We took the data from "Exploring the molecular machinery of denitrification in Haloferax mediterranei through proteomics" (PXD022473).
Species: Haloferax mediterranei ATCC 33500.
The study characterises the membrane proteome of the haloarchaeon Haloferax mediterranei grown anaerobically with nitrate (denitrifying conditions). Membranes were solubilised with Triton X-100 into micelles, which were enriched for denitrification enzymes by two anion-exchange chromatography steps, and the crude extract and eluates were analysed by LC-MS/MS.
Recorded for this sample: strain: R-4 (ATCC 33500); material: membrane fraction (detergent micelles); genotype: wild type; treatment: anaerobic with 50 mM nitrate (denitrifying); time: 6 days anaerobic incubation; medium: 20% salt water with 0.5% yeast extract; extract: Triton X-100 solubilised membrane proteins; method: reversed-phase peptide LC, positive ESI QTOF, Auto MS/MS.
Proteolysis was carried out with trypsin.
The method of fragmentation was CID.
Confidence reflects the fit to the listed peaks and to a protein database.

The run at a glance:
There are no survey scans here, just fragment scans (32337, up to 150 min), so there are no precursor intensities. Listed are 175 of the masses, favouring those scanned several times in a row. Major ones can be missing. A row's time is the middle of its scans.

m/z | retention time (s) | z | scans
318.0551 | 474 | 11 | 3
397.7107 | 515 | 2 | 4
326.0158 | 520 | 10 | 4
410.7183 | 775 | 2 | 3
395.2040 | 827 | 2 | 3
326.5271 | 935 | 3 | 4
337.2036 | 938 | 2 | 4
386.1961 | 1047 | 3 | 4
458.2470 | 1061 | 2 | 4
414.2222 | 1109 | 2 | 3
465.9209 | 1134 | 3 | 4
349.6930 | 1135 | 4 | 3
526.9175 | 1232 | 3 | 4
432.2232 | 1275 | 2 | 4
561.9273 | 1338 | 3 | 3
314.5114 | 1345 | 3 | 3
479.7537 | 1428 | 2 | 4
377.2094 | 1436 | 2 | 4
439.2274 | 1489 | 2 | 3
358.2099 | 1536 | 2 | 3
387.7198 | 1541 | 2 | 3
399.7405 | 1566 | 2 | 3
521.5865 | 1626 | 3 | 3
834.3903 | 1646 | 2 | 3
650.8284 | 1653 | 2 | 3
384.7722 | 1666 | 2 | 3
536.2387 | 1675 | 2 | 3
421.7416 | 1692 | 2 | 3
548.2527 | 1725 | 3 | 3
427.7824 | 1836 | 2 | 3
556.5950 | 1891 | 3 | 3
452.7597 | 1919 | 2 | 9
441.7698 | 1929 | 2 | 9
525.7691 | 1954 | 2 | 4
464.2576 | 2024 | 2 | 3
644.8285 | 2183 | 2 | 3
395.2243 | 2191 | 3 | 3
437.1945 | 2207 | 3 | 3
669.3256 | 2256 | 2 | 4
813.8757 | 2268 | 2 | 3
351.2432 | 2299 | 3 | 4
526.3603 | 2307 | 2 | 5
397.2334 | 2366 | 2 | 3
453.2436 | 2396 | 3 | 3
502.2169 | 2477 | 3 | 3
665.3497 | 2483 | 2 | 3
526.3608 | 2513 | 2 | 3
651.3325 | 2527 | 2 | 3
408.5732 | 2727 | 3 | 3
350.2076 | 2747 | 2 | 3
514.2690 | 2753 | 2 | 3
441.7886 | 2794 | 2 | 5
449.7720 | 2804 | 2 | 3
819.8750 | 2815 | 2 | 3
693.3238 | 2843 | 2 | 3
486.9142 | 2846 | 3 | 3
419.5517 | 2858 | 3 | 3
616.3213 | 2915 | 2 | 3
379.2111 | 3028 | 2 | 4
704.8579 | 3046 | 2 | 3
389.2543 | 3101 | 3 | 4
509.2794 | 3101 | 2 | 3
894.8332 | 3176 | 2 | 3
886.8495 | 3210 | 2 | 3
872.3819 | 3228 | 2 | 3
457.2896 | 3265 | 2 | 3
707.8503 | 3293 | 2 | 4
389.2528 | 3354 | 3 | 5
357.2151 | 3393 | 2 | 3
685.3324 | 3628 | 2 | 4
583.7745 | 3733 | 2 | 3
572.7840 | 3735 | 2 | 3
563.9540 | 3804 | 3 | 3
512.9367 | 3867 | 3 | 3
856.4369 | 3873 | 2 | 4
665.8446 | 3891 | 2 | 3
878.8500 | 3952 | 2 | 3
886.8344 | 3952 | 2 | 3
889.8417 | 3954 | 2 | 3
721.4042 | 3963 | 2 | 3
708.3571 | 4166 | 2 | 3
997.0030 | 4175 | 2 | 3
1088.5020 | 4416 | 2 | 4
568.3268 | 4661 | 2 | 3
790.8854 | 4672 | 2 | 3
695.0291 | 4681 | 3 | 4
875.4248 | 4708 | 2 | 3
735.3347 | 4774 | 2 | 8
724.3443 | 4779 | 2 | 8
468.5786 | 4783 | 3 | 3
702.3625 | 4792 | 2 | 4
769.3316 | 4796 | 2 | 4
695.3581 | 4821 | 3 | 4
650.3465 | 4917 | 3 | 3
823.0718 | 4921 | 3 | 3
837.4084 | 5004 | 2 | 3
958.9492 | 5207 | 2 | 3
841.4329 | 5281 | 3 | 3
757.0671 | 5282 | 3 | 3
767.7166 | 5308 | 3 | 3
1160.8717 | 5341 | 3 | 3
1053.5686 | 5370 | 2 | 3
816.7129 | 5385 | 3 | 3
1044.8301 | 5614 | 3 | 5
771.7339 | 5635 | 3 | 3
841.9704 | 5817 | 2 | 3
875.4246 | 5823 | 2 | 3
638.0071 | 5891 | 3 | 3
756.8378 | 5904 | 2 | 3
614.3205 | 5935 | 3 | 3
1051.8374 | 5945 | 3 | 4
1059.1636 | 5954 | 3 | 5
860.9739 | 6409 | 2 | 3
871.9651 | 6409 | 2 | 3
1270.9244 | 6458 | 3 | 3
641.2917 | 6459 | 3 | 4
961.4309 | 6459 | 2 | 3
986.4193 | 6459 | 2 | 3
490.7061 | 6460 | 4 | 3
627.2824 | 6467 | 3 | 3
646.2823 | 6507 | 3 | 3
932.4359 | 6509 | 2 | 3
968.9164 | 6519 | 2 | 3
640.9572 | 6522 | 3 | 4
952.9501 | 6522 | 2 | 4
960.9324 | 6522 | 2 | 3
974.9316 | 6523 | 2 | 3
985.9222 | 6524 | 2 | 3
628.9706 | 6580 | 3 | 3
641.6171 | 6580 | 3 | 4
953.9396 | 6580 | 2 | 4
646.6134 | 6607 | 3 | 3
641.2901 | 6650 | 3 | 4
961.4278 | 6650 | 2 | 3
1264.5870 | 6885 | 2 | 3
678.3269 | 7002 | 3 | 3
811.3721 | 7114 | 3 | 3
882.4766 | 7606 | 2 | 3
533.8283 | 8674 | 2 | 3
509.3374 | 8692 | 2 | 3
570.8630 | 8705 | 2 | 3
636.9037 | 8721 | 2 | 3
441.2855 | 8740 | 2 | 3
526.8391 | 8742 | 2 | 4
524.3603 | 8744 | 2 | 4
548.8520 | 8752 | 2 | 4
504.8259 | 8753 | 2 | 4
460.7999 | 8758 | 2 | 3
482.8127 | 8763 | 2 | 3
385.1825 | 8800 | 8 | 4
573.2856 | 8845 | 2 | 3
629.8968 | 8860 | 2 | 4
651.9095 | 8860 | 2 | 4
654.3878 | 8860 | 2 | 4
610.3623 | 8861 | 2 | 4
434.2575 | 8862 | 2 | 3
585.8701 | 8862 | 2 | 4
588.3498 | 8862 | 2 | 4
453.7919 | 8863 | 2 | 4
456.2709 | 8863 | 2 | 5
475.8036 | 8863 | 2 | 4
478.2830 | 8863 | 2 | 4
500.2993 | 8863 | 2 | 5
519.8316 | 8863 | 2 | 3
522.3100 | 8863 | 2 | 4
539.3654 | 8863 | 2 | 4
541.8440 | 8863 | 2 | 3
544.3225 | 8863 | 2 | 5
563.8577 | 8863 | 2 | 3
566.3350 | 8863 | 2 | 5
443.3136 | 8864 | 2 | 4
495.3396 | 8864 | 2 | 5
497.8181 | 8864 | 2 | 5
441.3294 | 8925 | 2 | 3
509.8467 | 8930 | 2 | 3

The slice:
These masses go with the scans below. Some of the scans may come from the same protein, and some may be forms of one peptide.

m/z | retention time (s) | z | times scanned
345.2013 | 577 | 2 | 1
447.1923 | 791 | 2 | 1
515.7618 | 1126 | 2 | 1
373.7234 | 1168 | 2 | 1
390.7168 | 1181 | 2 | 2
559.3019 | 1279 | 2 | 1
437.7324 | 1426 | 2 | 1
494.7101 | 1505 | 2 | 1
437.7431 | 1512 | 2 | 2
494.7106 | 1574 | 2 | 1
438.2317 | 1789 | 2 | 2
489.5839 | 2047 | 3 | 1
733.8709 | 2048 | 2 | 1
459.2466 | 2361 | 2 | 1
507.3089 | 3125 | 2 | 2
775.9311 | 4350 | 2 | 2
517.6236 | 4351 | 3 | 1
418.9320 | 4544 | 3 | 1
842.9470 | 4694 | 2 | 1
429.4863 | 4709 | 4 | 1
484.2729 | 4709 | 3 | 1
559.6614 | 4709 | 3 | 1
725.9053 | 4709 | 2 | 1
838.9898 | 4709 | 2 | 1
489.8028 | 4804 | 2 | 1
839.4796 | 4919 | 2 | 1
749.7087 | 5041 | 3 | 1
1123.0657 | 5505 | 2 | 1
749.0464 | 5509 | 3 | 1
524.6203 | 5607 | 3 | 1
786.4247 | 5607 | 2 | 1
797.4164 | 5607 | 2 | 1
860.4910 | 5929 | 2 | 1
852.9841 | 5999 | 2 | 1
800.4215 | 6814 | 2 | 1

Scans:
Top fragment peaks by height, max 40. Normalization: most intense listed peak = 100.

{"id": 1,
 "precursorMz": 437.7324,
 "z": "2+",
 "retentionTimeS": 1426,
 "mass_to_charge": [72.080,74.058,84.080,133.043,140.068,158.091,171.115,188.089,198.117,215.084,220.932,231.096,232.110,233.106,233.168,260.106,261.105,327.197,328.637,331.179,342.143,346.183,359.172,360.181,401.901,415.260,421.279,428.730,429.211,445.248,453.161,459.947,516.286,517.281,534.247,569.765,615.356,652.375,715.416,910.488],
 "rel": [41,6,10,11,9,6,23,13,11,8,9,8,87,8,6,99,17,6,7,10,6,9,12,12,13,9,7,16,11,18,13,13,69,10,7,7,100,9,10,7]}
Assignments: [(615.356, "y6+"), (260.106, "b2+"), (232.110, "a2+"), (516.286, "y5+"), (72.080, "Imm-V"), (445.248, "y4+"), (428.730, "prec-H2O++"), (359.172, "b3+"), (133.043, "a1+"), (429.211, "prec-NH3++"), (331.179, "a3+"), (346.183, "y3+"), (158.091, "y1-NH3+")]
Call: C(cam)VVAVGNR 0.99
From: Small ribosomal subunit protein uS5 (rpsE, I3R7N9)

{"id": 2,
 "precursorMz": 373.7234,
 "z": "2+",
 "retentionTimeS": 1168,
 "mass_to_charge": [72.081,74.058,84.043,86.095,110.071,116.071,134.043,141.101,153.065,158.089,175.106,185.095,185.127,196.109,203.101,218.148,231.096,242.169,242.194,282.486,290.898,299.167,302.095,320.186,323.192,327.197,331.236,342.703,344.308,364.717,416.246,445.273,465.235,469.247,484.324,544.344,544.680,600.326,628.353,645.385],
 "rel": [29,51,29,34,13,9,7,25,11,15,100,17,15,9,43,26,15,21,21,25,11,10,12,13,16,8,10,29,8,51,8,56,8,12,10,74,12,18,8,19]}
Assignments: [(175.106, "a2+"), (544.344, "y5+"), (445.273, "y4+"), (74.058, "a1+"), (364.717, "prec-H2O++"), (203.101, "b2+"), (86.095, "Imm-L/I"), (72.081, "Imm-V"), (218.148, "y2+"), (645.385, "y6+"), (600.326, "b6+"), (323.192, "y6++"), (185.127, "internal LA"), (299.167, "internal NLA"), (331.236, "y3+"), (327.197, "internal VNL"), (628.353, "y6-NH3+")]
Call: TTVNLAK 0.99
From: Small ribosomal subunit protein uS5 (rpsE, I3R7N9)

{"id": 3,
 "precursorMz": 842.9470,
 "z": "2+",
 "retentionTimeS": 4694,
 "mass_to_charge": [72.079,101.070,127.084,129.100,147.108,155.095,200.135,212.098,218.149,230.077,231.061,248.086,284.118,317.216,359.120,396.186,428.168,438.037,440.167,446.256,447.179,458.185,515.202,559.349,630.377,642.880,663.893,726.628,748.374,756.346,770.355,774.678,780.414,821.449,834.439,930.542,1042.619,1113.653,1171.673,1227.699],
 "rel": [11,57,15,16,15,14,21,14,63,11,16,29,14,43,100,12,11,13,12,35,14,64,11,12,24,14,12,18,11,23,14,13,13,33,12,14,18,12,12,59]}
Assignments: [(359.120, "b3+"), (458.185, "b4+"), (218.149, "y2+"), (1227.699, "y12+"), (101.070, "Imm-Q"), (317.216, "y3+"), (446.256, "y4+"), (630.377, "y6+"), (756.346, "b8+"), (1042.619, "y9+"), (231.061, "b2+"), (129.100, "y1-H2O+"), (834.439, "prec-NH3++"), (663.893, "y13++"), (440.167, "b4-H2O+"), (1113.653, "y10+"), (559.349, "y5+"), (72.079, "Imm-V"), (515.202, "b5+")]
Call: DDQVGGAIQK(carb)AIEVAK 0.85
From: Small ribosomal subunit protein uS5 (rpsE, I3R7N9)

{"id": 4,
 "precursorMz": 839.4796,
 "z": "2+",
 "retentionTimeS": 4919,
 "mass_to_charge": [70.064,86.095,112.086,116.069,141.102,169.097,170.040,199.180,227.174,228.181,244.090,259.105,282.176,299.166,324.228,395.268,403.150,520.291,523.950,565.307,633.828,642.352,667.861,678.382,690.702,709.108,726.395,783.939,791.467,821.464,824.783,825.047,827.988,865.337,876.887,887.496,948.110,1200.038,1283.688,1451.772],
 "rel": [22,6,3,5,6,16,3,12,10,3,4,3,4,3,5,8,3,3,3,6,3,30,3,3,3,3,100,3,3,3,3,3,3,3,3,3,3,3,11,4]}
Assignments: [(726.395, "y15++"), (642.352, "y13++"), (70.064, "Imm-P"), (169.097, "internal PA"), (199.180, "a2+"), (1283.688, "y13+"), (227.174, "b2+"), (395.268, "b4+"), (86.095, "Imm-L/I"), (141.102, "internal PA-CO"), (324.228, "b3+"), (1451.772, "y15+"), (678.382, "b7+"), (791.467, "b8+"), (887.496, "y9+"), (112.086, "Imm-R-NH3"), (520.291, "y11-H2O++")]
Call: IIPAPQ(deam)GLGLAAAETVR 0.70
From: Small ribosomal subunit protein uS5 (rpsE, I3R7N9), if the peptide is right

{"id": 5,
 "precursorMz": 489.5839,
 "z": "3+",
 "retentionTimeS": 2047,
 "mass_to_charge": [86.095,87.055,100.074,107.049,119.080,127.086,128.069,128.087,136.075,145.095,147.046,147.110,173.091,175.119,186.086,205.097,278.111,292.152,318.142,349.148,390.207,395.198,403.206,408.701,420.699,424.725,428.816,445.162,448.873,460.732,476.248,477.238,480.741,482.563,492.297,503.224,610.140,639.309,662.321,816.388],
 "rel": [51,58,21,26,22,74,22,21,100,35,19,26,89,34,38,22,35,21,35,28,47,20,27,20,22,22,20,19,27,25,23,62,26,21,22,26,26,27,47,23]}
Assignments: [(136.075, "Imm-Y"), (173.091, "b2+"), (477.238, "y4+"), (87.055, "Imm-N"), (86.095, "Imm-L/I"), (662.321, "y6+"), (390.207, "y3+"), (186.086, "internal NA"), (145.095, "a2+"), (278.111, "internal YN"), (318.142, "b3-H2O+"), (175.119, "y1+"), (349.148, "internal YNA"), (639.309, "y11-NH3++"), (403.206, "b7++"), (503.224, "b5-H2O+"), (816.388, "y7-NH3+"), (408.701, "y7-NH3++")]
Call: ATYNALK(carb)NASQSR 0.40
From: Small ribosomal subunit protein uS5 (rpsE, I3R7N9), if the peptide is right

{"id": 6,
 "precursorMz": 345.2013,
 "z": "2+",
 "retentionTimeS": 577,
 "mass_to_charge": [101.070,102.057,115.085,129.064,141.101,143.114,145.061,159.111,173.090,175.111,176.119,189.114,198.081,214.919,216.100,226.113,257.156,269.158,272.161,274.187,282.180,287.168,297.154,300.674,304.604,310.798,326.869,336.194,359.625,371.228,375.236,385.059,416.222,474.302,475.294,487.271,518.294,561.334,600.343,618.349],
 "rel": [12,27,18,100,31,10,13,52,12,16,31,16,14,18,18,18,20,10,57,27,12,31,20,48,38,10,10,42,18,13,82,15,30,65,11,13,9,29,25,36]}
Assignments: [(129.064, "b2+"), (375.236, "y3+"), (474.302, "y4+"), (272.161, "y5-H2O++"), (300.674, "y6-H2O++"), (336.194, "prec-H2O++"), (618.349, "y6+"), (561.334, "y5+"), (274.187, "y2+"), (600.343, "y6-H2O+"), (297.154, "b4-H2O+"), (216.100, "b3+"), (145.061, "internal GS"), (101.070, "a2+")]
Call: AGSVTVR 0.99
From: Small ribosomal subunit protein uS5 (rpsE, I3R7N9)

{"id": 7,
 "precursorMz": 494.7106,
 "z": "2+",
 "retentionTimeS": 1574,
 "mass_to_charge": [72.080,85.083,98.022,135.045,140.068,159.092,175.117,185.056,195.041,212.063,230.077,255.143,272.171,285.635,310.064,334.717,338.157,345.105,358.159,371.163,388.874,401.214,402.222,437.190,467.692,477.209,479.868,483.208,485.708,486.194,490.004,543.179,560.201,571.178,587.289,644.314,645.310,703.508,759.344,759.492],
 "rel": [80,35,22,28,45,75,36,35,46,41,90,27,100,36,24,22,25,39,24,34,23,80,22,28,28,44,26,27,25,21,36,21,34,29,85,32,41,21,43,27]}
Assignments: [(272.171, "y2+"), (230.077, "b2+"), (587.289, "y4+"), (401.214, "y3+"), (159.092, "Imm-W"), (759.344, "y6+"), (212.063, "b2-H2O+"), (345.105, "b3+"), (175.117, "y1+"), (285.635, "y4-NH3++"), (371.163, "y6-H2O++"), (644.314, "y5+"), (571.178, "b5-NH3+"), (437.190, "y7++"), (255.143, "y2-NH3+"), (485.708, "prec-H2O++"), (486.194, "prec-NH3++")]
Call: DNN(deam)GWEPR 0.99
From: Small ribosomal subunit protein uS5 (rpsE, I3R7N9)

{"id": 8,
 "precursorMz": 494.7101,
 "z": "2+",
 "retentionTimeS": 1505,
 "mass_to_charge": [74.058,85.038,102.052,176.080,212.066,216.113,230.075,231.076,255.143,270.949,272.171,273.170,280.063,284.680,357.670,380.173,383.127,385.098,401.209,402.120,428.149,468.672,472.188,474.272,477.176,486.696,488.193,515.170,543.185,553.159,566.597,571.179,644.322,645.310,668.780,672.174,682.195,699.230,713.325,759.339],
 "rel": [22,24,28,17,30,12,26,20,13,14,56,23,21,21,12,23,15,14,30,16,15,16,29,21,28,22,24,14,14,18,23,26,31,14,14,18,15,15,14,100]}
Same precursor as scan 7. The peaks in common include scan 7's b2+, y2+, y3+, y5+ and y6+.
Assignments: [(759.339, "y6+"), (272.171, "y2+"), (644.322, "y5+"), (212.066, "b2-H2O+"), (401.209, "y3+"), (230.075, "b2+"), (571.179, "b5-NH3+"), (380.173, "y6++"), (402.120, "b4+"), (699.230, "b6-H2O+"), (385.098, "b4-NH3+"), (255.143, "y2-NH3+")]
Call: DNN(deam)GWEPR 0.98
From: Small ribosomal subunit protein uS5 (rpsE, I3R7N9)

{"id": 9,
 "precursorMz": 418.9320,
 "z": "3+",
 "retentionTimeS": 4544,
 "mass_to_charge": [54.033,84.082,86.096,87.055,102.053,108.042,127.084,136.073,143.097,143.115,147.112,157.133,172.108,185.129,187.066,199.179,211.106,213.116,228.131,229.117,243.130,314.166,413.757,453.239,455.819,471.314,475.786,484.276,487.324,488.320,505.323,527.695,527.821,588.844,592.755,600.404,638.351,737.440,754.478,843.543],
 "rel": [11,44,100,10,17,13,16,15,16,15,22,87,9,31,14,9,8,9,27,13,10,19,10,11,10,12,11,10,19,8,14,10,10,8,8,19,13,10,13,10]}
Assignments: [(86.096, "Imm-L/I"), (157.133, "a2+"), (84.082, "Imm-K-NH3"), (185.129, "b2+"), (147.112, "y1+"), (487.324, "y4+"), (600.404, "y5+"), (314.166, "b3+"), (229.117, "internal EV"), (754.478, "y6-NH3+"), (638.351, "b6-NH3+"), (471.314, "y8++"), (484.276, "b5+"), (87.055, "Imm-N"), (211.106, "internal EV-H2O")]
Call: AIEVAK(carb)LNIIK 0.90
From: Small ribosomal subunit protein uS5 (rpsE, I3R7N9)

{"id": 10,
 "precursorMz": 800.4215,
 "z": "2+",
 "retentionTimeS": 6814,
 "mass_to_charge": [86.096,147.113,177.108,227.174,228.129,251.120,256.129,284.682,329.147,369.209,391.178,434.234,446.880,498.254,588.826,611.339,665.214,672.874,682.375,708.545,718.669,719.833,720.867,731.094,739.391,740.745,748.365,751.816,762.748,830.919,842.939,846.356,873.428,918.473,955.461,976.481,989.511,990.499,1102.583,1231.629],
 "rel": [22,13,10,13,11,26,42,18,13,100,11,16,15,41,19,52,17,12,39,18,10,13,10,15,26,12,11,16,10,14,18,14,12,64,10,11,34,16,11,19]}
Assignments: [(369.209, "b3+"), (918.473, "y8+"), (611.339, "b5+"), (256.129, "b2+"), (498.254, "b4+"), (682.375, "b6+"), (989.511, "y9+"), (739.391, "b7+"), (86.096, "Imm-L/I"), (1231.629, "y11+"), (434.234, "y3+"), (227.174, "internal IL"), (147.113, "y1+"), (672.874, "y12++"), (1102.583, "y10+"), (748.365, "y6+")]
Call: (fo)-NILELAGIQDAWTK 0.90
From: Small ribosomal subunit protein uS5 (rpsE, I3R7N9)

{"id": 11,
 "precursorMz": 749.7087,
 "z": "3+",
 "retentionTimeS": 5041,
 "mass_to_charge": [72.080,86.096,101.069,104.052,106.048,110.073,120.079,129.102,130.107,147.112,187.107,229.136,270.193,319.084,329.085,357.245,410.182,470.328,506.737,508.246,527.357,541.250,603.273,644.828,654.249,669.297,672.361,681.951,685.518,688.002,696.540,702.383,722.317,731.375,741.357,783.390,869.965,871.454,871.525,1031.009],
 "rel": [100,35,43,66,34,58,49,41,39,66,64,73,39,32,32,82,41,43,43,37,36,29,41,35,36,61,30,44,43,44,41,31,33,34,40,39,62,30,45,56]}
Assignments: [(72.080, "Imm-V"), (357.245, "y3+"), (104.052, "Imm-M"), (147.112, "y1+"), (470.328, "y4+"), (129.102, "y1-H2O+"), (527.357, "y5+"), (86.096, "Imm-L/I")]
Call: MVQNGDVTSMDQALETGLPLK 0.55
From: Small ribosomal subunit protein uS5 (rpsE, I3R7N9), if the peptide is right

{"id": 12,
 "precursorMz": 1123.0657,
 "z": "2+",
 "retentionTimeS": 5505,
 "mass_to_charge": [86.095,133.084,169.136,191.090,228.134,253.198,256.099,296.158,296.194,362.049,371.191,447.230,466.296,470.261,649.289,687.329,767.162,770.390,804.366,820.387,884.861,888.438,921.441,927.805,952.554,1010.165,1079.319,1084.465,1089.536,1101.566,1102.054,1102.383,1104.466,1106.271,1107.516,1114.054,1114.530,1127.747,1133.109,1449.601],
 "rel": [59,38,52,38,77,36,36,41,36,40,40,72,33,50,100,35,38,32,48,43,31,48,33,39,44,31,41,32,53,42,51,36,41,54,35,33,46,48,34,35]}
Assignments: [(649.289, "y6+"), (228.134, "b2+"), (447.230, "y4+"), (86.095, "Imm-L/I"), (470.261, "b4+"), (888.438, "y16++"), (952.554, "b9+"), (820.387, "y7+"), (371.191, "internal ELAG"), (1107.516, "y9+"), (921.441, "y8+"), (1114.054, "prec-H2O++")]
Call: NILELAGIQDAWTK(carb)SDGNTR 0.35
From: Small ribosomal subunit protein uS5 (rpsE, I3R7N9), if the peptide is right

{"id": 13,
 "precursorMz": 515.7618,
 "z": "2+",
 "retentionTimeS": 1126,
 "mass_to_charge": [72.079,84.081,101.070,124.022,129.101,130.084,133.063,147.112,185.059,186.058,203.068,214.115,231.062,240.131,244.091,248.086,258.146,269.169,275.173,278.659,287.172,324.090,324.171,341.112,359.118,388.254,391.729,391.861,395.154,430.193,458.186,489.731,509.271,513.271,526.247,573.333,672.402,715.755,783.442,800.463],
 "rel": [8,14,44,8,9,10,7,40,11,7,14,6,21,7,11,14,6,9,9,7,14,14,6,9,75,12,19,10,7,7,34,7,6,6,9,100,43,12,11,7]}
Compared with scan 3, this peptide measures about 654.37 Da lighter. The peaks in common include scan 3's b2+, b3+ and b4+. Shifted by that mass: scan 3's y9+ to 388.254 (y3+ here), y12+ to 573.333 (y6+ here).
Assignments: [(573.333, "y6+"), (359.118, "b3+"), (101.070, "Imm-Q"), (672.402, "y7+"), (147.112, "y1+"), (458.186, "b4+"), (231.062, "b2+"), (203.068, "a2+"), (84.081, "Imm-K-NH3"), (287.172, "y6++"), (388.254, "y3+"), (244.091, "internal DQ"), (129.101, "y1-H2O+"), (341.112, "b3-H2O+"), (275.173, "y2+"), (72.079, "Imm-V"), (278.659, "y6-NH3++"), (430.193, "a4+"), (800.463, "y8+"), (258.146, "y2-NH3+")]
Call: DDQVGGAIQK 0.99
From: Small ribosomal subunit protein uS5 (rpsE, I3R7N9)

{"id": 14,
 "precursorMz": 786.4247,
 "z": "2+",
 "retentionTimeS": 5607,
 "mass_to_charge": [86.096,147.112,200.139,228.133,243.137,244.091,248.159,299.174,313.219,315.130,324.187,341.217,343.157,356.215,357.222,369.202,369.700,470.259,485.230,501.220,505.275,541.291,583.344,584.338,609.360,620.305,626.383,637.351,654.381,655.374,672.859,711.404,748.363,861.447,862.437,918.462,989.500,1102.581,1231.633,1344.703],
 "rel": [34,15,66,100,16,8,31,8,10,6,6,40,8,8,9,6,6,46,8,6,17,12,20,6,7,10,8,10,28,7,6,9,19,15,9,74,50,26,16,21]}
Relative to scan 10, the neutral mass is about 27.99 Da lighter. Shared peaks include that scan's y1+, y6+, y8+, y9+, y10+, y11+ and y12++. Shifted by that mass: scan 10's b2+ to 228.133, b3+ to 341.217, b4+ to 470.259, b5+ to 583.344, b6+ to 654.381.
Assignments: [(228.133, "b2+"), (918.462, "y8+"), (200.139, "a2+"), (989.500, "y9+"), (470.259, "b4+"), (341.217, "b3+"), (86.096, "Imm-L/I"), (248.159, "y2+"), (654.381, "b6+"), (1102.581, "y10+"), (1344.703, "y12+"), (583.344, "b5+"), (748.363, "y6+"), (505.275, "y4+"), (1231.633, "y11+"), (861.447, "y7+"), (147.112, "y1+"), (637.351, "b6-NH3+"), (620.305, "y5+"), (313.219, "a3+"), (711.404, "b7+"), (626.383, "a6+"), (244.091, "internal QD"), (356.215, "internal ILE"), (315.130, "internal QDA"), (672.859, "y12++"), (324.187, "b3-NH3+")]
Call: NILELAGIQDAWTK 0.99
From: Small ribosomal subunit protein uS5 (rpsE, I3R7N9)

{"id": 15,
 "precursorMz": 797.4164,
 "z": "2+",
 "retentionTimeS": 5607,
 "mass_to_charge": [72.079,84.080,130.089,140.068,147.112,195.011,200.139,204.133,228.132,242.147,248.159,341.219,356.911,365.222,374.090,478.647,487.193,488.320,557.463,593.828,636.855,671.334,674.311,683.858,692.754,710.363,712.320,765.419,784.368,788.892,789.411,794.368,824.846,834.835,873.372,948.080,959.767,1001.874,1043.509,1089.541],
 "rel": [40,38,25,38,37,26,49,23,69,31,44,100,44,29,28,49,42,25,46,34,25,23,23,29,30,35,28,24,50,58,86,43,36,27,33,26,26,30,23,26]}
Assignments: [(341.219, "b3+"), (228.132, "b2+"), (788.892, "prec-NH3++"), (200.139, "a2+"), (248.159, "y2+"), (84.080, "Imm-K-NH3"), (147.112, "y1+"), (242.147, "internal LAG"), (683.858, "y12++"), (1089.541, "b10+")]
Call: NILELAGIQDAWTK + a sodium ion in place of a proton (+21.982 Da) (site open) 0.25
From: Small ribosomal subunit protein uS5 (rpsE, I3R7N9), if the peptide is right

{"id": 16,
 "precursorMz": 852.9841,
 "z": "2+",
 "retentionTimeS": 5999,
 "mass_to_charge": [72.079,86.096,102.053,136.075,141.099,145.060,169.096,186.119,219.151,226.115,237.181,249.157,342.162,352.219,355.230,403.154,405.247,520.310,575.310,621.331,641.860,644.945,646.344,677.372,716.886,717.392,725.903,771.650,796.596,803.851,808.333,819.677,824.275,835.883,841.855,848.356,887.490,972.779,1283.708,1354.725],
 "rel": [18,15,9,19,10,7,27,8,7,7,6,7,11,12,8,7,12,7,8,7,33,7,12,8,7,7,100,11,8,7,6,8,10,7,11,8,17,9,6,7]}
Assignments: [(725.903, "y15++"), (641.860, "y13++"), (169.096, "internal PA"), (72.079, "Imm-V"), (887.490, "y9+"), (86.096, "Imm-L/I"), (352.219, "b3+"), (646.344, "y6+"), (405.247, "b4-H2O+"), (102.053, "Imm-E"), (355.230, "internal LGLA"), (677.372, "y14++"), (575.310, "y5+"), (717.392, "y7+"), (520.310, "b5+"), (716.886, "y15-H2O++")]
Call: (fo)-IIPAPQGLGLAAAETVR 0.85
From: Small ribosomal subunit protein uS5 (rpsE, I3R7N9)

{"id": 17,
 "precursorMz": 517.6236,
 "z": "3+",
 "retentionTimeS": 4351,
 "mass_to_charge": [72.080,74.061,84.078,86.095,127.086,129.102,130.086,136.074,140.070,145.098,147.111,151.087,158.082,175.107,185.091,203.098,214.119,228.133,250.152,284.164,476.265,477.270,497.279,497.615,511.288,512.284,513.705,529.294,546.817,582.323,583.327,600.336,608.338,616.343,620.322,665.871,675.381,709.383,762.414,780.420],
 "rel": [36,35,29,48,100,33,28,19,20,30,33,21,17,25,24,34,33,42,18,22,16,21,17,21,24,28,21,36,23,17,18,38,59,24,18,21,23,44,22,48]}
Assignments: [(608.338, "y5+"), (86.095, "Imm-L/I"), (780.420, "y7+"), (709.383, "y6+"), (228.133, "internal NL"), (600.336, "b6+"), (529.294, "b5+"), (72.080, "Imm-V"), (74.061, "y1++"), (203.098, "b2+"), (214.119, "internal VN"), (129.102, "y1-H2O+"), (147.111, "y1+"), (130.086, "y1-NH3+"), (175.107, "a2+"), (616.343, "y11-H2O++"), (511.288, "b5-H2O+"), (185.091, "b2-H2O+"), (762.414, "y7-H2O+"), (665.871, "y12-H2O++"), (136.074, "Imm-Y"), (582.323, "b6-H2O+"), (476.265, "y8++")]
Call: TTVNLAK(carb)ATYNALK 0.40
From: Small ribosomal subunit protein uS5 (rpsE, I3R7N9), if the peptide is right

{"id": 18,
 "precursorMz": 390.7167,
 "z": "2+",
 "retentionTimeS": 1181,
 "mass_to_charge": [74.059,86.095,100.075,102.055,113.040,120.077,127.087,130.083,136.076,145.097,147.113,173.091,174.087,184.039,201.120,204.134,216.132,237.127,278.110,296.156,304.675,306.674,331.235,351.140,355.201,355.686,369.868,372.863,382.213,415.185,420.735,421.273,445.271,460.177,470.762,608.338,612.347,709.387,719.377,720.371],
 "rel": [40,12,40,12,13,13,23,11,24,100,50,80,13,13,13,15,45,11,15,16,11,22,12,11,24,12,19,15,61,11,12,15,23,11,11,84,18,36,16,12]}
Assignments: [(145.097, "a2+"), (608.338, "y5+"), (173.091, "b2+"), (147.113, "y1+"), (74.059, "Imm-T"), (709.387, "y6+"), (136.076, "Imm-Y"), (355.201, "y6++"), (445.271, "y4+"), (296.156, "y5-NH3++"), (86.095, "Imm-L/I"), (331.235, "y3+"), (304.675, "y5++")]
Call: ATYNALK 0.99
From: Small ribosomal subunit protein uS5 (rpsE, I3R7N9)

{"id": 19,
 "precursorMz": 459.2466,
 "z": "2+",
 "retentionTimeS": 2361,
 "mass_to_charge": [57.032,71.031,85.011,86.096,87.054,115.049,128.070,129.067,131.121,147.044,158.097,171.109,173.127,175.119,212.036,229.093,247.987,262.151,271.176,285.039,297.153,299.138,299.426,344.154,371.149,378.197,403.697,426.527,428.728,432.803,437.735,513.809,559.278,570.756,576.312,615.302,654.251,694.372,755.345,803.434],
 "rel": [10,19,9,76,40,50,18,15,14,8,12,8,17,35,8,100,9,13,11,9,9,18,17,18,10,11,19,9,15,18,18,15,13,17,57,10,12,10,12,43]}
Assignments: [(229.093, "b3+"), (86.096, "Imm-L/I"), (576.312, "y5+"), (115.049, "b1+"), (803.434, "y8+"), (87.054, "a1+"), (175.119, "y1+"), (262.151, "y2+"), (559.278, "y5-NH3+")]
Call: (carb)-AGGLNSLSR 0.90
From: Small ribosomal subunit protein uS5 (rpsE, I3R7N9)

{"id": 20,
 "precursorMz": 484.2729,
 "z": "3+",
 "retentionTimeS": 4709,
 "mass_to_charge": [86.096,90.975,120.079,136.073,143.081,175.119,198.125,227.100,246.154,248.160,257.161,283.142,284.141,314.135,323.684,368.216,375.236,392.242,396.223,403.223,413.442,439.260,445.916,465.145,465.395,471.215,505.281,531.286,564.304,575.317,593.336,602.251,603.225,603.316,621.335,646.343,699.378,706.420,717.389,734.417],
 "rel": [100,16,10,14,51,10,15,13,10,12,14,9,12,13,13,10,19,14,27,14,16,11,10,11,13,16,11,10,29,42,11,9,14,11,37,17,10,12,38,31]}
Relative to scan 16, this peptide measures about 254.16 Da lighter. The peaks in common include scan 16's y5+, y6+ and y7+.
Assignments: [(86.096, "Imm-L/I"), (143.081, "internal AA"), (575.317, "y5+"), (717.389, "y7+"), (621.335, "b7+"), (734.417, "b8+"), (564.304, "b6+"), (396.223, "internal PQGL"), (375.236, "y3+"), (646.343, "y6+"), (257.161, "y2-NH3+"), (323.684, "y6++"), (593.336, "y12++"), (603.316, "b7-H2O+"), (175.119, "y1+"), (699.378, "y7-H2O+"), (283.142, "internal PQG")]
Call: PAPQGLGLAAAETVR 0.99
From: Small ribosomal subunit protein uS5 (rpsE, I3R7N9)

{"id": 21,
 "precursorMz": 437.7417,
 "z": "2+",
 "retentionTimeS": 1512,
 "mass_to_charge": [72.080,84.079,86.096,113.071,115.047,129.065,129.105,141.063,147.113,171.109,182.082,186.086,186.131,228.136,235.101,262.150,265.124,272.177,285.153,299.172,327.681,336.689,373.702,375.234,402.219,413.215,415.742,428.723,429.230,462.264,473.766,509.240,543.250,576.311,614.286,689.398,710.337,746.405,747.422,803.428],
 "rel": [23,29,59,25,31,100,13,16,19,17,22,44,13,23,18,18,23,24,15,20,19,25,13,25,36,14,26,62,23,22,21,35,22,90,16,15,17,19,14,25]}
Relative to scan 19, the neutral mass is about 43.01 Da lighter. Recurring here: that scan's y2+, y5+ and y8+. Moved by the same mass: scan 19's b3+ to 186.086.
Assignments: [(129.065, "b2+"), (576.311, "y5+"), (86.096, "Imm-L/I"), (186.086, "b3+"), (402.219, "y8++"), (803.428, "y8+"), (336.689, "y6-NH3++"), (375.234, "y3+"), (429.230, "prec-NH3++"), (462.264, "y4+"), (299.172, "b4+"), (746.405, "y7+"), (262.150, "y2+"), (285.153, "internal GLN"), (689.398, "y6+"), (413.215, "b5+")]
Call: AGGLNSLSR 0.99
From: Small ribosomal subunit protein uS5 (rpsE, I3R7N9)

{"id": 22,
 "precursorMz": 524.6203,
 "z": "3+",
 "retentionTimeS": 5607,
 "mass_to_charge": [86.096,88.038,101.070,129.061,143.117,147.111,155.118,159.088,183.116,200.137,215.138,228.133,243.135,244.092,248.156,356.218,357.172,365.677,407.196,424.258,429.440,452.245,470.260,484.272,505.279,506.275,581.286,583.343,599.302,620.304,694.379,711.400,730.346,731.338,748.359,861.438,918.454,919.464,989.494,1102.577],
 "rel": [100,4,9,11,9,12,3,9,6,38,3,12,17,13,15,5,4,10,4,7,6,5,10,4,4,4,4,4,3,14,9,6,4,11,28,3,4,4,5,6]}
The same neutral mass as scan 14, at another charge and at about the same time. Recurring here: that scan's y2+, y4+, y5+, y6+, y7+, y8+, y9+ and y10+.
Assignments: [(86.096, "Imm-L/I"), (200.137, "a2+"), (748.359, "y6+"), (243.135, "internal LE"), (248.156, "y2+"), (620.304, "y5+"), (244.092, "internal QD"), (147.111, "y1+"), (228.133, "b2+"), (731.338, "y6-NH3+"), (365.677, "y6-H2O++"), (470.260, "b4+"), (101.070, "Imm-Q"), (159.088, "Imm-W"), (694.379, "b7-NH3+"), (711.400, "b7+"), (1102.577, "y10+"), (989.494, "y9+"), (452.245, "b4-H2O+"), (356.218, "internal ILE"), (505.279, "y4+"), (730.346, "y6-H2O+"), (919.464, "y8+ 13C"), (918.454, "y8+"), (88.038, "Imm-D"), (583.343, "b5+"), (357.172, "internal IQD"), (215.138, "internal LE-CO"), (861.438, "y7+")]
Call: NILELAGIQDAWTK 0.99
From: Small ribosomal subunit protein uS5 (rpsE, I3R7N9)

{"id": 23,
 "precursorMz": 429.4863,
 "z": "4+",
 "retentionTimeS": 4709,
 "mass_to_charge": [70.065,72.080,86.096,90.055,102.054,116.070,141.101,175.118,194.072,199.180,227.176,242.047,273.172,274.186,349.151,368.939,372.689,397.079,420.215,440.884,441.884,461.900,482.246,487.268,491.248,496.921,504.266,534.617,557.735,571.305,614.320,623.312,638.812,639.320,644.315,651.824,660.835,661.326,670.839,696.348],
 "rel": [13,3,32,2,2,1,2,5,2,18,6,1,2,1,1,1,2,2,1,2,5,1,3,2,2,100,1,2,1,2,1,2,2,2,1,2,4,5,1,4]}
Assignments: [(86.096, "Imm-L/I"), (199.180, "a2+"), (70.065, "Imm-P"), (227.176, "b2+"), (175.118, "y1+"), (696.348, "y14++"), (660.835, "y13++"), (72.080, "Imm-V"), (651.824, "y13-H2O++"), (274.186, "y2+")]
Call: IIPAPQGLGLAAAETVR with a calcium ion in place of two protons (+37.947 Da); the site is not settled 0.40
From: Small ribosomal subunit protein uS5 (rpsE, I3R7N9), if the peptide is right

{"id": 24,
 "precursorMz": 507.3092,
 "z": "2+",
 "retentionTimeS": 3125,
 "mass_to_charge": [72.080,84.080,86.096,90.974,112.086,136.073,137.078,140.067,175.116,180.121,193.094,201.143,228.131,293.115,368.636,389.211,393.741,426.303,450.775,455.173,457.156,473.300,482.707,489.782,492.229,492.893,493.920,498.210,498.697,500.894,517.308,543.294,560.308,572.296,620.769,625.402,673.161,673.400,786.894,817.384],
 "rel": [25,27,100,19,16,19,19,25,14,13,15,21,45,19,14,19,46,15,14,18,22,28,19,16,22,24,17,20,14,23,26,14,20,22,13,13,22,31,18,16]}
Assignments: [(86.096, "Imm-L/I"), (393.741, "y6++"), (228.131, "b2+"), (673.400, "y5+"), (72.080, "Imm-V"), (560.308, "y4+"), (389.211, "y3+"), (112.086, "Imm-R-NH3"), (450.775, "y7++"), (175.116, "y1+"), (543.294, "y4-NH3+"), (625.402, "b5+")]
Call: LNIIK(carb)VDR 0.85
From: Small ribosomal subunit protein uS5 (rpsE, I3R7N9)

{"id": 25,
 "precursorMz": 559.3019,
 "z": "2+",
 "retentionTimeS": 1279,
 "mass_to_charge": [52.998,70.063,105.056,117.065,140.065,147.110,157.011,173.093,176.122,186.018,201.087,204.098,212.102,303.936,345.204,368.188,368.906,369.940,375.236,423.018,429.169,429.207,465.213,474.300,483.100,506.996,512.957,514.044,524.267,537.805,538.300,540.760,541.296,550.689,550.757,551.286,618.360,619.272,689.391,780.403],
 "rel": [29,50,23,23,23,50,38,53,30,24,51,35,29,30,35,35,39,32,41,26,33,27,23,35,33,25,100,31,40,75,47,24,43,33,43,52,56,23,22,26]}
Compared with scan 6, this peptide measures about 428.20 Da heavier. Shared peaks include scan 6's y3+, y4+ and y6+.
Assignments: [(618.360, "y6+"), (173.093, "a2+"), (201.087, "b2+"), (375.236, "y3+"), (474.300, "y4+"), (345.204, "y7++"), (429.207, "b4+"), (689.391, "y7+")]
Call: AEGK(carb)AGSVTVR 0.90
From: Small ribosomal subunit protein uS5 (rpsE, I3R7N9)

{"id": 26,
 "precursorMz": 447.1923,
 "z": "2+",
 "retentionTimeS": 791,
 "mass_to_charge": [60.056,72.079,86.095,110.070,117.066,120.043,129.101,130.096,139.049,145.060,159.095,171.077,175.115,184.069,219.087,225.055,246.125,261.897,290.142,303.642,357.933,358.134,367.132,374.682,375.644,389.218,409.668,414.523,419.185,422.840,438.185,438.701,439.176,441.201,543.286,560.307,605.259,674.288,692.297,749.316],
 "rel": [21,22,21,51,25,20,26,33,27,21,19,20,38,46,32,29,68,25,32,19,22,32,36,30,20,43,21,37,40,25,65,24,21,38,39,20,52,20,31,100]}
Assignments: [(749.316, "y6+"), (438.185, "prec-H2O++"), (605.259, "y4+"), (184.069, "b3-H2O+"), (419.185, "y3+"), (175.115, "y1+"), (290.142, "y2+"), (692.297, "y5+"), (117.066, "a2+"), (145.060, "b2+"), (409.668, "y7-H2O++"), (674.288, "y5-H2O+")]
Call: GSGSWEDR 0.99
From: Small ribosomal subunit protein uS5 (rpsE, I3R7N9)

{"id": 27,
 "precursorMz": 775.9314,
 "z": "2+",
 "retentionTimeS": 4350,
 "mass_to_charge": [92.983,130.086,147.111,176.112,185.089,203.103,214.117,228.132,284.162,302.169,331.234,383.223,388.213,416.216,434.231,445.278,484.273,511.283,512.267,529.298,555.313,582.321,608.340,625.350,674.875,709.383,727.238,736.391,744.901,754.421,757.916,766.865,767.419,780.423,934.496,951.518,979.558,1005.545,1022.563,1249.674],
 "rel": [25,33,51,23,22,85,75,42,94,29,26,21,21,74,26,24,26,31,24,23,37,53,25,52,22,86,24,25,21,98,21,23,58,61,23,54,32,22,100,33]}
Compared with scan 18, the neutral mass is about 770.43 Da heavier. The peaks in common include scan 18's y1+, y3+, y4+, y5+ and y6+.
Assignments: [(1022.563, "y9+"), (754.421, "b7-NH3+"), (284.162, "b3-H2O+"), (709.383, "y6+"), (203.103, "b2+"), (214.117, "internal VN"), (416.216, "b4+"), (780.423, "y7+"), (767.419, "prec-NH3++"), (951.518, "y8+"), (582.321, "b6-H2O+"), (625.350, "y11++"), (147.111, "y1+"), (228.132, "internal NL"), (130.086, "y1-NH3+"), (1249.674, "y11+"), (511.283, "b5-H2O+"), (302.169, "b3+"), (331.234, "y3+"), (608.340, "y5+"), (445.278, "y4+"), (512.267, "b5-NH3+"), (529.298, "b5+"), (934.496, "y8-NH3+"), (1005.545, "y9-NH3+"), (674.875, "y12++"), (185.089, "b2-H2O+")]
Call: TTVNLAK(carb)ATYNALK 0.90
From: Small ribosomal subunit protein uS5 (rpsE, I3R7N9)

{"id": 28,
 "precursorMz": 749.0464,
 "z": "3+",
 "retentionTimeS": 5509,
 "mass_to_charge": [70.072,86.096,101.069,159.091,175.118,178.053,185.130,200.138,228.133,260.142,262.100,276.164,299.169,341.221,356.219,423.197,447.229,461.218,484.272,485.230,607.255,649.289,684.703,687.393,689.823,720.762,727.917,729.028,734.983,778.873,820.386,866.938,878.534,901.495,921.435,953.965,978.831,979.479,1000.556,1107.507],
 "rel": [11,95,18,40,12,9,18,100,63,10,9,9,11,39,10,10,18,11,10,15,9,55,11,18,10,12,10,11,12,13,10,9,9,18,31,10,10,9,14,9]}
Assignments: [(200.138, "a2+"), (86.096, "Imm-L/I"), (228.133, "b2+"), (649.289, "y6+"), (159.091, "Imm-W"), (341.221, "b3+"), (921.435, "y8+"), (447.229, "y4+"), (101.069, "Imm-Q"), (185.130, "internal LA"), (175.118, "y1+"), (461.218, "y8++"), (299.169, "internal GIQ"), (820.386, "y7+"), (356.219, "internal ILE"), (1107.507, "y9+"), (276.164, "y2+")]
Call: NILELAGIQDAWTK(carb)SDGNTR 0.40
From: Small ribosomal subunit protein uS5 (rpsE, I3R7N9), if the peptide is right

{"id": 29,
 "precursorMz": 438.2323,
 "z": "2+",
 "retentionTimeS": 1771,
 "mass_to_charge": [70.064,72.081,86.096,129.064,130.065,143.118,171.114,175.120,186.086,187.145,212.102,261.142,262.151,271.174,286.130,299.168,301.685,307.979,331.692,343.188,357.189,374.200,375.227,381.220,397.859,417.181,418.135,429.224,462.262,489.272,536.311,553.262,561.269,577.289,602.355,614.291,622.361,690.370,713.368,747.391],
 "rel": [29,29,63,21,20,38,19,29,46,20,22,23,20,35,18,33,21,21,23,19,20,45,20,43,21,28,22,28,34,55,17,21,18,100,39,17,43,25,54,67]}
Relative to scan 21, this peptide measures about 0.98 Da heavier. Recurring here: that scan's b2+, b3+, b4+, y2+, y3+ and y4+. Shifted by that mass: that scan's y5+ to 577.289, y6+ to 690.370, y7+ to 747.391.
Assignments: [(577.289, "y5+"), (747.391, "y7+"), (86.096, "Imm-L/I"), (186.086, "b3+"), (374.200, "y7++"), (271.174, "a4+"), (462.262, "y4+"), (299.168, "b4+"), (175.120, "y1+"), (429.224, "prec-H2O++"), (690.370, "y6+"), (129.064, "b2+"), (262.151, "y2+"), (375.227, "y3+")]
Call: AGGLN(deam)SLSR 0.99
From: Small ribosomal subunit protein uS5 (rpsE, I3R7N9)

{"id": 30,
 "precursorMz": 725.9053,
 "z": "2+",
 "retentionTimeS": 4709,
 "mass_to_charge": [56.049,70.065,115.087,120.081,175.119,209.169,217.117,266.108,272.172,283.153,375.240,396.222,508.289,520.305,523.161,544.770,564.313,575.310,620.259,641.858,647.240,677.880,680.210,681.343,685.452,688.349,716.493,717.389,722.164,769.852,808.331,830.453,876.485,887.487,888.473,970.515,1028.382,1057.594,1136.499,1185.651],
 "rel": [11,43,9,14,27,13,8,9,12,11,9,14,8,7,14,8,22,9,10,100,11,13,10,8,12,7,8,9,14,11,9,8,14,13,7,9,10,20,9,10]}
The same neutral mass as scan 20, in a different charge state and at about the same time. The peaks in common include that scan's b6+, y1+, y3+, y5+ and y7+.
Assignments: [(641.858, "y13++"), (70.065, "Imm-P"), (175.119, "y1+"), (564.313, "b6+"), (1057.594, "y11+"), (396.222, "internal PQGL"), (876.485, "b10+"), (887.487, "y9+"), (1185.651, "y12+"), (375.240, "y3+"), (717.389, "y7+"), (575.310, "y5+"), (520.305, "y11-H2O++")]
Call: PAPQGLGLAAAETVR 0.99
From: Small ribosomal subunit protein uS5 (rpsE, I3R7N9)

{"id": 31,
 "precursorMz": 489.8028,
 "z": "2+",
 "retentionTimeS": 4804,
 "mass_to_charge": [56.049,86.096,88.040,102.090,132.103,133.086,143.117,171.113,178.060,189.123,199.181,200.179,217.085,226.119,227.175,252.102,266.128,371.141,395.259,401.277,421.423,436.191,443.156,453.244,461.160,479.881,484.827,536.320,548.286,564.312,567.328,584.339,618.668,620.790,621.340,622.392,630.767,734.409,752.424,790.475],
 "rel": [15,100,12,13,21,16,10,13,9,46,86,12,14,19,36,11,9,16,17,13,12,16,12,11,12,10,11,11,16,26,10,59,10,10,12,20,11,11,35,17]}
Assignments: [(86.096, "Imm-L/I"), (199.181, "a2+"), (584.339, "y6+"), (189.123, "y2+"), (227.175, "b2+"), (752.424, "y8+"), (564.312, "internal PAPQGL"), (132.103, "y1+"), (226.119, "internal PQ"), (790.475, "b8+"), (395.259, "b4+"), (171.113, "y2-H2O+"), (453.244, "internal PQGLG")]
Call: IIPAPQGLGL 0.60
From: Small ribosomal subunit protein uS5 (rpsE, I3R7N9), if the peptide is right

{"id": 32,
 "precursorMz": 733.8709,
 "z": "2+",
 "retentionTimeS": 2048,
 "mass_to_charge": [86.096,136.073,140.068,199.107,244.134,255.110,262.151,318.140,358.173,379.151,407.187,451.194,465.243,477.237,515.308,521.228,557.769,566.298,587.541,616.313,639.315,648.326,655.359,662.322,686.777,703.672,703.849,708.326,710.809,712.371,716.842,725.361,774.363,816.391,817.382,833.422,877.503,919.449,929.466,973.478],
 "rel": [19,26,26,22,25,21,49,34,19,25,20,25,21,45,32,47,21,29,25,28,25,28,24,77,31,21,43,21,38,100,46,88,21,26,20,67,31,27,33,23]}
Assignments: [(725.361, "prec-NH3++"), (662.322, "y6+"), (833.422, "y7+"), (262.151, "y2+"), (521.228, "b5+"), (477.237, "y4+"), (318.140, "b3-H2O+"), (929.466, "y8-NH3+"), (566.298, "y10++"), (616.313, "b6-H2O+"), (919.449, "b8+"), (816.391, "y7-NH3+"), (639.315, "y11-NH3++"), (973.478, "b9-NH3+"), (465.243, "y8-NH3++"), (86.096, "Imm-L/I")]
Call: ATYNALK(carb)NASQSR 0.90
From: Small ribosomal subunit protein uS5 (rpsE, I3R7N9)

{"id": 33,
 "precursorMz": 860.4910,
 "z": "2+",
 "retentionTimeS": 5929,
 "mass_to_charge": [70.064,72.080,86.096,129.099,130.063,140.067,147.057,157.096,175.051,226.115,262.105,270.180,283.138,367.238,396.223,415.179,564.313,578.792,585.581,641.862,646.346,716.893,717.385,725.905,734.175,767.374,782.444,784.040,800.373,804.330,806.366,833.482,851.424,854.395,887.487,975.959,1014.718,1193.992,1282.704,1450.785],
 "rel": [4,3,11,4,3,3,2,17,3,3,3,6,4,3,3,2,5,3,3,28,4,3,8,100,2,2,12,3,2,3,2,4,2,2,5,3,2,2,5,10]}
Assignments: [(725.905, "y15++"), (641.862, "y13++"), (157.096, "b1+"), (782.444, "y16++"), (86.096, "Imm-L/I"), (1450.785, "y15+"), (717.385, "y7+"), (270.180, "b2+"), (887.487, "y9+"), (1282.704, "y13+"), (564.313, "internal PAPQGL"), (283.138, "internal PQG"), (129.099, "a1+"), (833.482, "b8+"), (646.346, "y6+"), (70.064, "Imm-P"), (396.223, "internal PQGL"), (226.115, "internal PQ"), (716.893, "y15-H2O++"), (367.238, "b3+"), (72.080, "Imm-V")]
Call: (carb)-IIPAPQGLGLAAAETVR 0.40
From: Small ribosomal subunit protein uS5 (rpsE, I3R7N9), if the peptide is right

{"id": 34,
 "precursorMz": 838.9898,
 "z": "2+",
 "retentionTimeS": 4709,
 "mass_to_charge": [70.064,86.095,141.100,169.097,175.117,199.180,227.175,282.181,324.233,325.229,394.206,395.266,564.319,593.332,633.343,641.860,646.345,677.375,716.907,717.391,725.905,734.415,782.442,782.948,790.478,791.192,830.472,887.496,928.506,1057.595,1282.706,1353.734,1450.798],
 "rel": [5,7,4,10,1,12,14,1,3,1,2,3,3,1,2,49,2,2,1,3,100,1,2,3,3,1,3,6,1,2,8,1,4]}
Compared with scan 16, the neutral mass is about 27.99 Da lighter. Recurring here: scan 16's y6+, y7+, y9+, y13++, y14++ and y15++. Moved by the same mass: scan 16's b3+ to 324.233.
Assignments: [(725.905, "y15++"), (641.860, "y13++"), (227.175, "b2+"), (199.180, "a2+"), (169.097, "internal PA"), (1282.706, "y13+"), (86.095, "Imm-L/I"), (887.496, "y9+"), (70.064, "Imm-P"), (141.100, "internal PA-CO"), (1450.798, "y15+"), (830.472, "y8+"), (717.391, "y7+"), (790.478, "b8+"), (395.266, "b4+"), (324.233, "b3+"), (782.948, "y16++ 13C"), (646.345, "y6+"), (1057.595, "y11+"), (394.206, "internal PAPQ"), (677.375, "y14++"), (782.442, "y16++"), (633.343, "y13-NH3++"), (282.181, "internal IPA"), (175.117, "y1+"), (716.907, "y15-H2O++"), (593.332, "y12++"), (1353.734, "y14+")]
Call: IIPAPQGLGLAAAETVR 0.99
From: Small ribosomal subunit protein uS5 (rpsE, I3R7N9)

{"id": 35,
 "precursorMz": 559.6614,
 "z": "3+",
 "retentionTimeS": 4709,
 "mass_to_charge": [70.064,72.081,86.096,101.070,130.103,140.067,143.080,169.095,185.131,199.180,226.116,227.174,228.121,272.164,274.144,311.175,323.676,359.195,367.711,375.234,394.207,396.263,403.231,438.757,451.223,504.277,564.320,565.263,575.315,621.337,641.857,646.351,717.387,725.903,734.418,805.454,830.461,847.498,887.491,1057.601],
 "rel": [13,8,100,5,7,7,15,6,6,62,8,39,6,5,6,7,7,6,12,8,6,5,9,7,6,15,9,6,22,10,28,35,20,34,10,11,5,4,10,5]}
Same neutral mass as scan 34, in a different charge state and at about the same time. Shared peaks include scan 34's b2+, y6+, y7+, y8+, y9+, y11+, y13++ and y15++.
Assignments: [(86.096, "Imm-L/I"), (199.180, "a2+"), (227.174, "b2+"), (646.351, "y6+"), (725.903, "y15++"), (641.857, "y13++"), (575.315, "y5+"), (717.387, "y7+"), (504.277, "y4+"), (143.080, "internal AA"), (70.064, "Imm-P"), (887.491, "y9+"), (375.234, "y3+"), (226.116, "internal PQ"), (72.081, "Imm-V"), (323.676, "y6++"), (169.095, "internal PA"), (359.195, "y7++"), (394.207, "internal PAPQ"), (1057.601, "y11+"), (101.070, "Imm-Q"), (830.461, "y8+"), (847.498, "b9+")]
Call: IIPAPQGLGLAAAETVR 0.99
From: Small ribosomal subunit protein uS5 (rpsE, I3R7N9)

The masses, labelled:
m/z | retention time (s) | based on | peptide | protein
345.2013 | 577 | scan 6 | AGSVTVR | rpsE
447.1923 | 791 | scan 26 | GSGSWEDR | rpsE
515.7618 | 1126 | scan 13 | DDQVGGAIQK | rpsE
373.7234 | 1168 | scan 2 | TTVNLAK | rpsE
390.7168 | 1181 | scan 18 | ATYNALK | rpsE
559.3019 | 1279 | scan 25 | AEGK(carb)AGSVTVR | rpsE
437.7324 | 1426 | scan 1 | C(cam)VVAVGNR | rpsE
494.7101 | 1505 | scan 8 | DNN(deam)GWEPR | rpsE
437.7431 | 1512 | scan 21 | AGGLNSLSR | rpsE
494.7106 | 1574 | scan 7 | DNN(deam)GWEPR | rpsE
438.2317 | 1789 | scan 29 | AGGLN(deam)SLSR | rpsE
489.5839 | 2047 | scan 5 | ATYNALK(carb)NASQSR (only a guess) | rpsE, if the peptide is right
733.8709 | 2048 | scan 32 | ATYNALK(carb)NASQSR | rpsE
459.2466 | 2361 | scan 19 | (carb)-AGGLNSLSR | rpsE
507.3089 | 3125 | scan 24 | LNIIK(carb)VDR | rpsE
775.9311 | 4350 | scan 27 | TTVNLAK(carb)ATYNALK | rpsE
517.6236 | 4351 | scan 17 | TTVNLAK(carb)ATYNALK (only a guess) | rpsE, if the peptide is right
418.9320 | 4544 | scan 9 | AIEVAK(carb)LNIIK | rpsE
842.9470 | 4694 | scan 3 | DDQVGGAIQK(carb)AIEVAK | rpsE
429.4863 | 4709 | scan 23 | IIPAPQGLGLAAAETVR with a calcium ion in place of two protons (+37.947 Da); the site is not settled (only a guess) | rpsE, if the peptide is right
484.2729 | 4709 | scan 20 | PAPQGLGLAAAETVR | rpsE
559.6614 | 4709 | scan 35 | IIPAPQGLGLAAAETVR | rpsE
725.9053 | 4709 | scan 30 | PAPQGLGLAAAETVR | rpsE
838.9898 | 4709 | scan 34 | IIPAPQGLGLAAAETVR | rpsE
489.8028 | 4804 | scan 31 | IIPAPQGLGL (uncertain) | rpsE, if the peptide is right
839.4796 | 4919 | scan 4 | IIPAPQ(deam)GLGLAAAETVR (uncertain) | rpsE, if the peptide is right
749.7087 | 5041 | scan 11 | MVQNGDVTSMDQALETGLPLK (uncertain) | rpsE, if the peptide is right
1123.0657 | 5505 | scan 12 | NILELAGIQDAWTK(carb)SDGNTR (only a guess) | rpsE, if the peptide is right
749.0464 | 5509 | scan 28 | NILELAGIQDAWTK(carb)SDGNTR (only a guess) | rpsE, if the peptide is right
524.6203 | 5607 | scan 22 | NILELAGIQDAWTK | rpsE
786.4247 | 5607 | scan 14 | NILELAGIQDAWTK | rpsE
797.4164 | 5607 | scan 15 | NILELAGIQDAWTK + a sodium ion in place of a proton (+21.982 Da) (site open) (only a guess) | rpsE, if the peptide is right
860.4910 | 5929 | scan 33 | (carb)-IIPAPQGLGLAAAETVR (only a guess) | rpsE, if the peptide is right
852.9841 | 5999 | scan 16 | (fo)-IIPAPQGLGLAAAETVR | rpsE
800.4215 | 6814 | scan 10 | (fo)-NILELAGIQDAWTK | rpsE

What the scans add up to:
- Scans 1, 2, 3, 6, 7, 8, 9, 10, 13, 14, 16, 18, 19, 20, 21, 22, 24, 25, 26, 27, 29, 30, 32, 34 and 35: 17 peptides of Small ribosomal subunit protein uS5 (rpsE, I3R7N9). These scans cover residues 4-11, 73-80, 91-131, 133-174 and 181-200 of its 214 residues. Scans 4, 5, 11, 12, 15, 17, 23, 28, 31 and 33 may belong here too.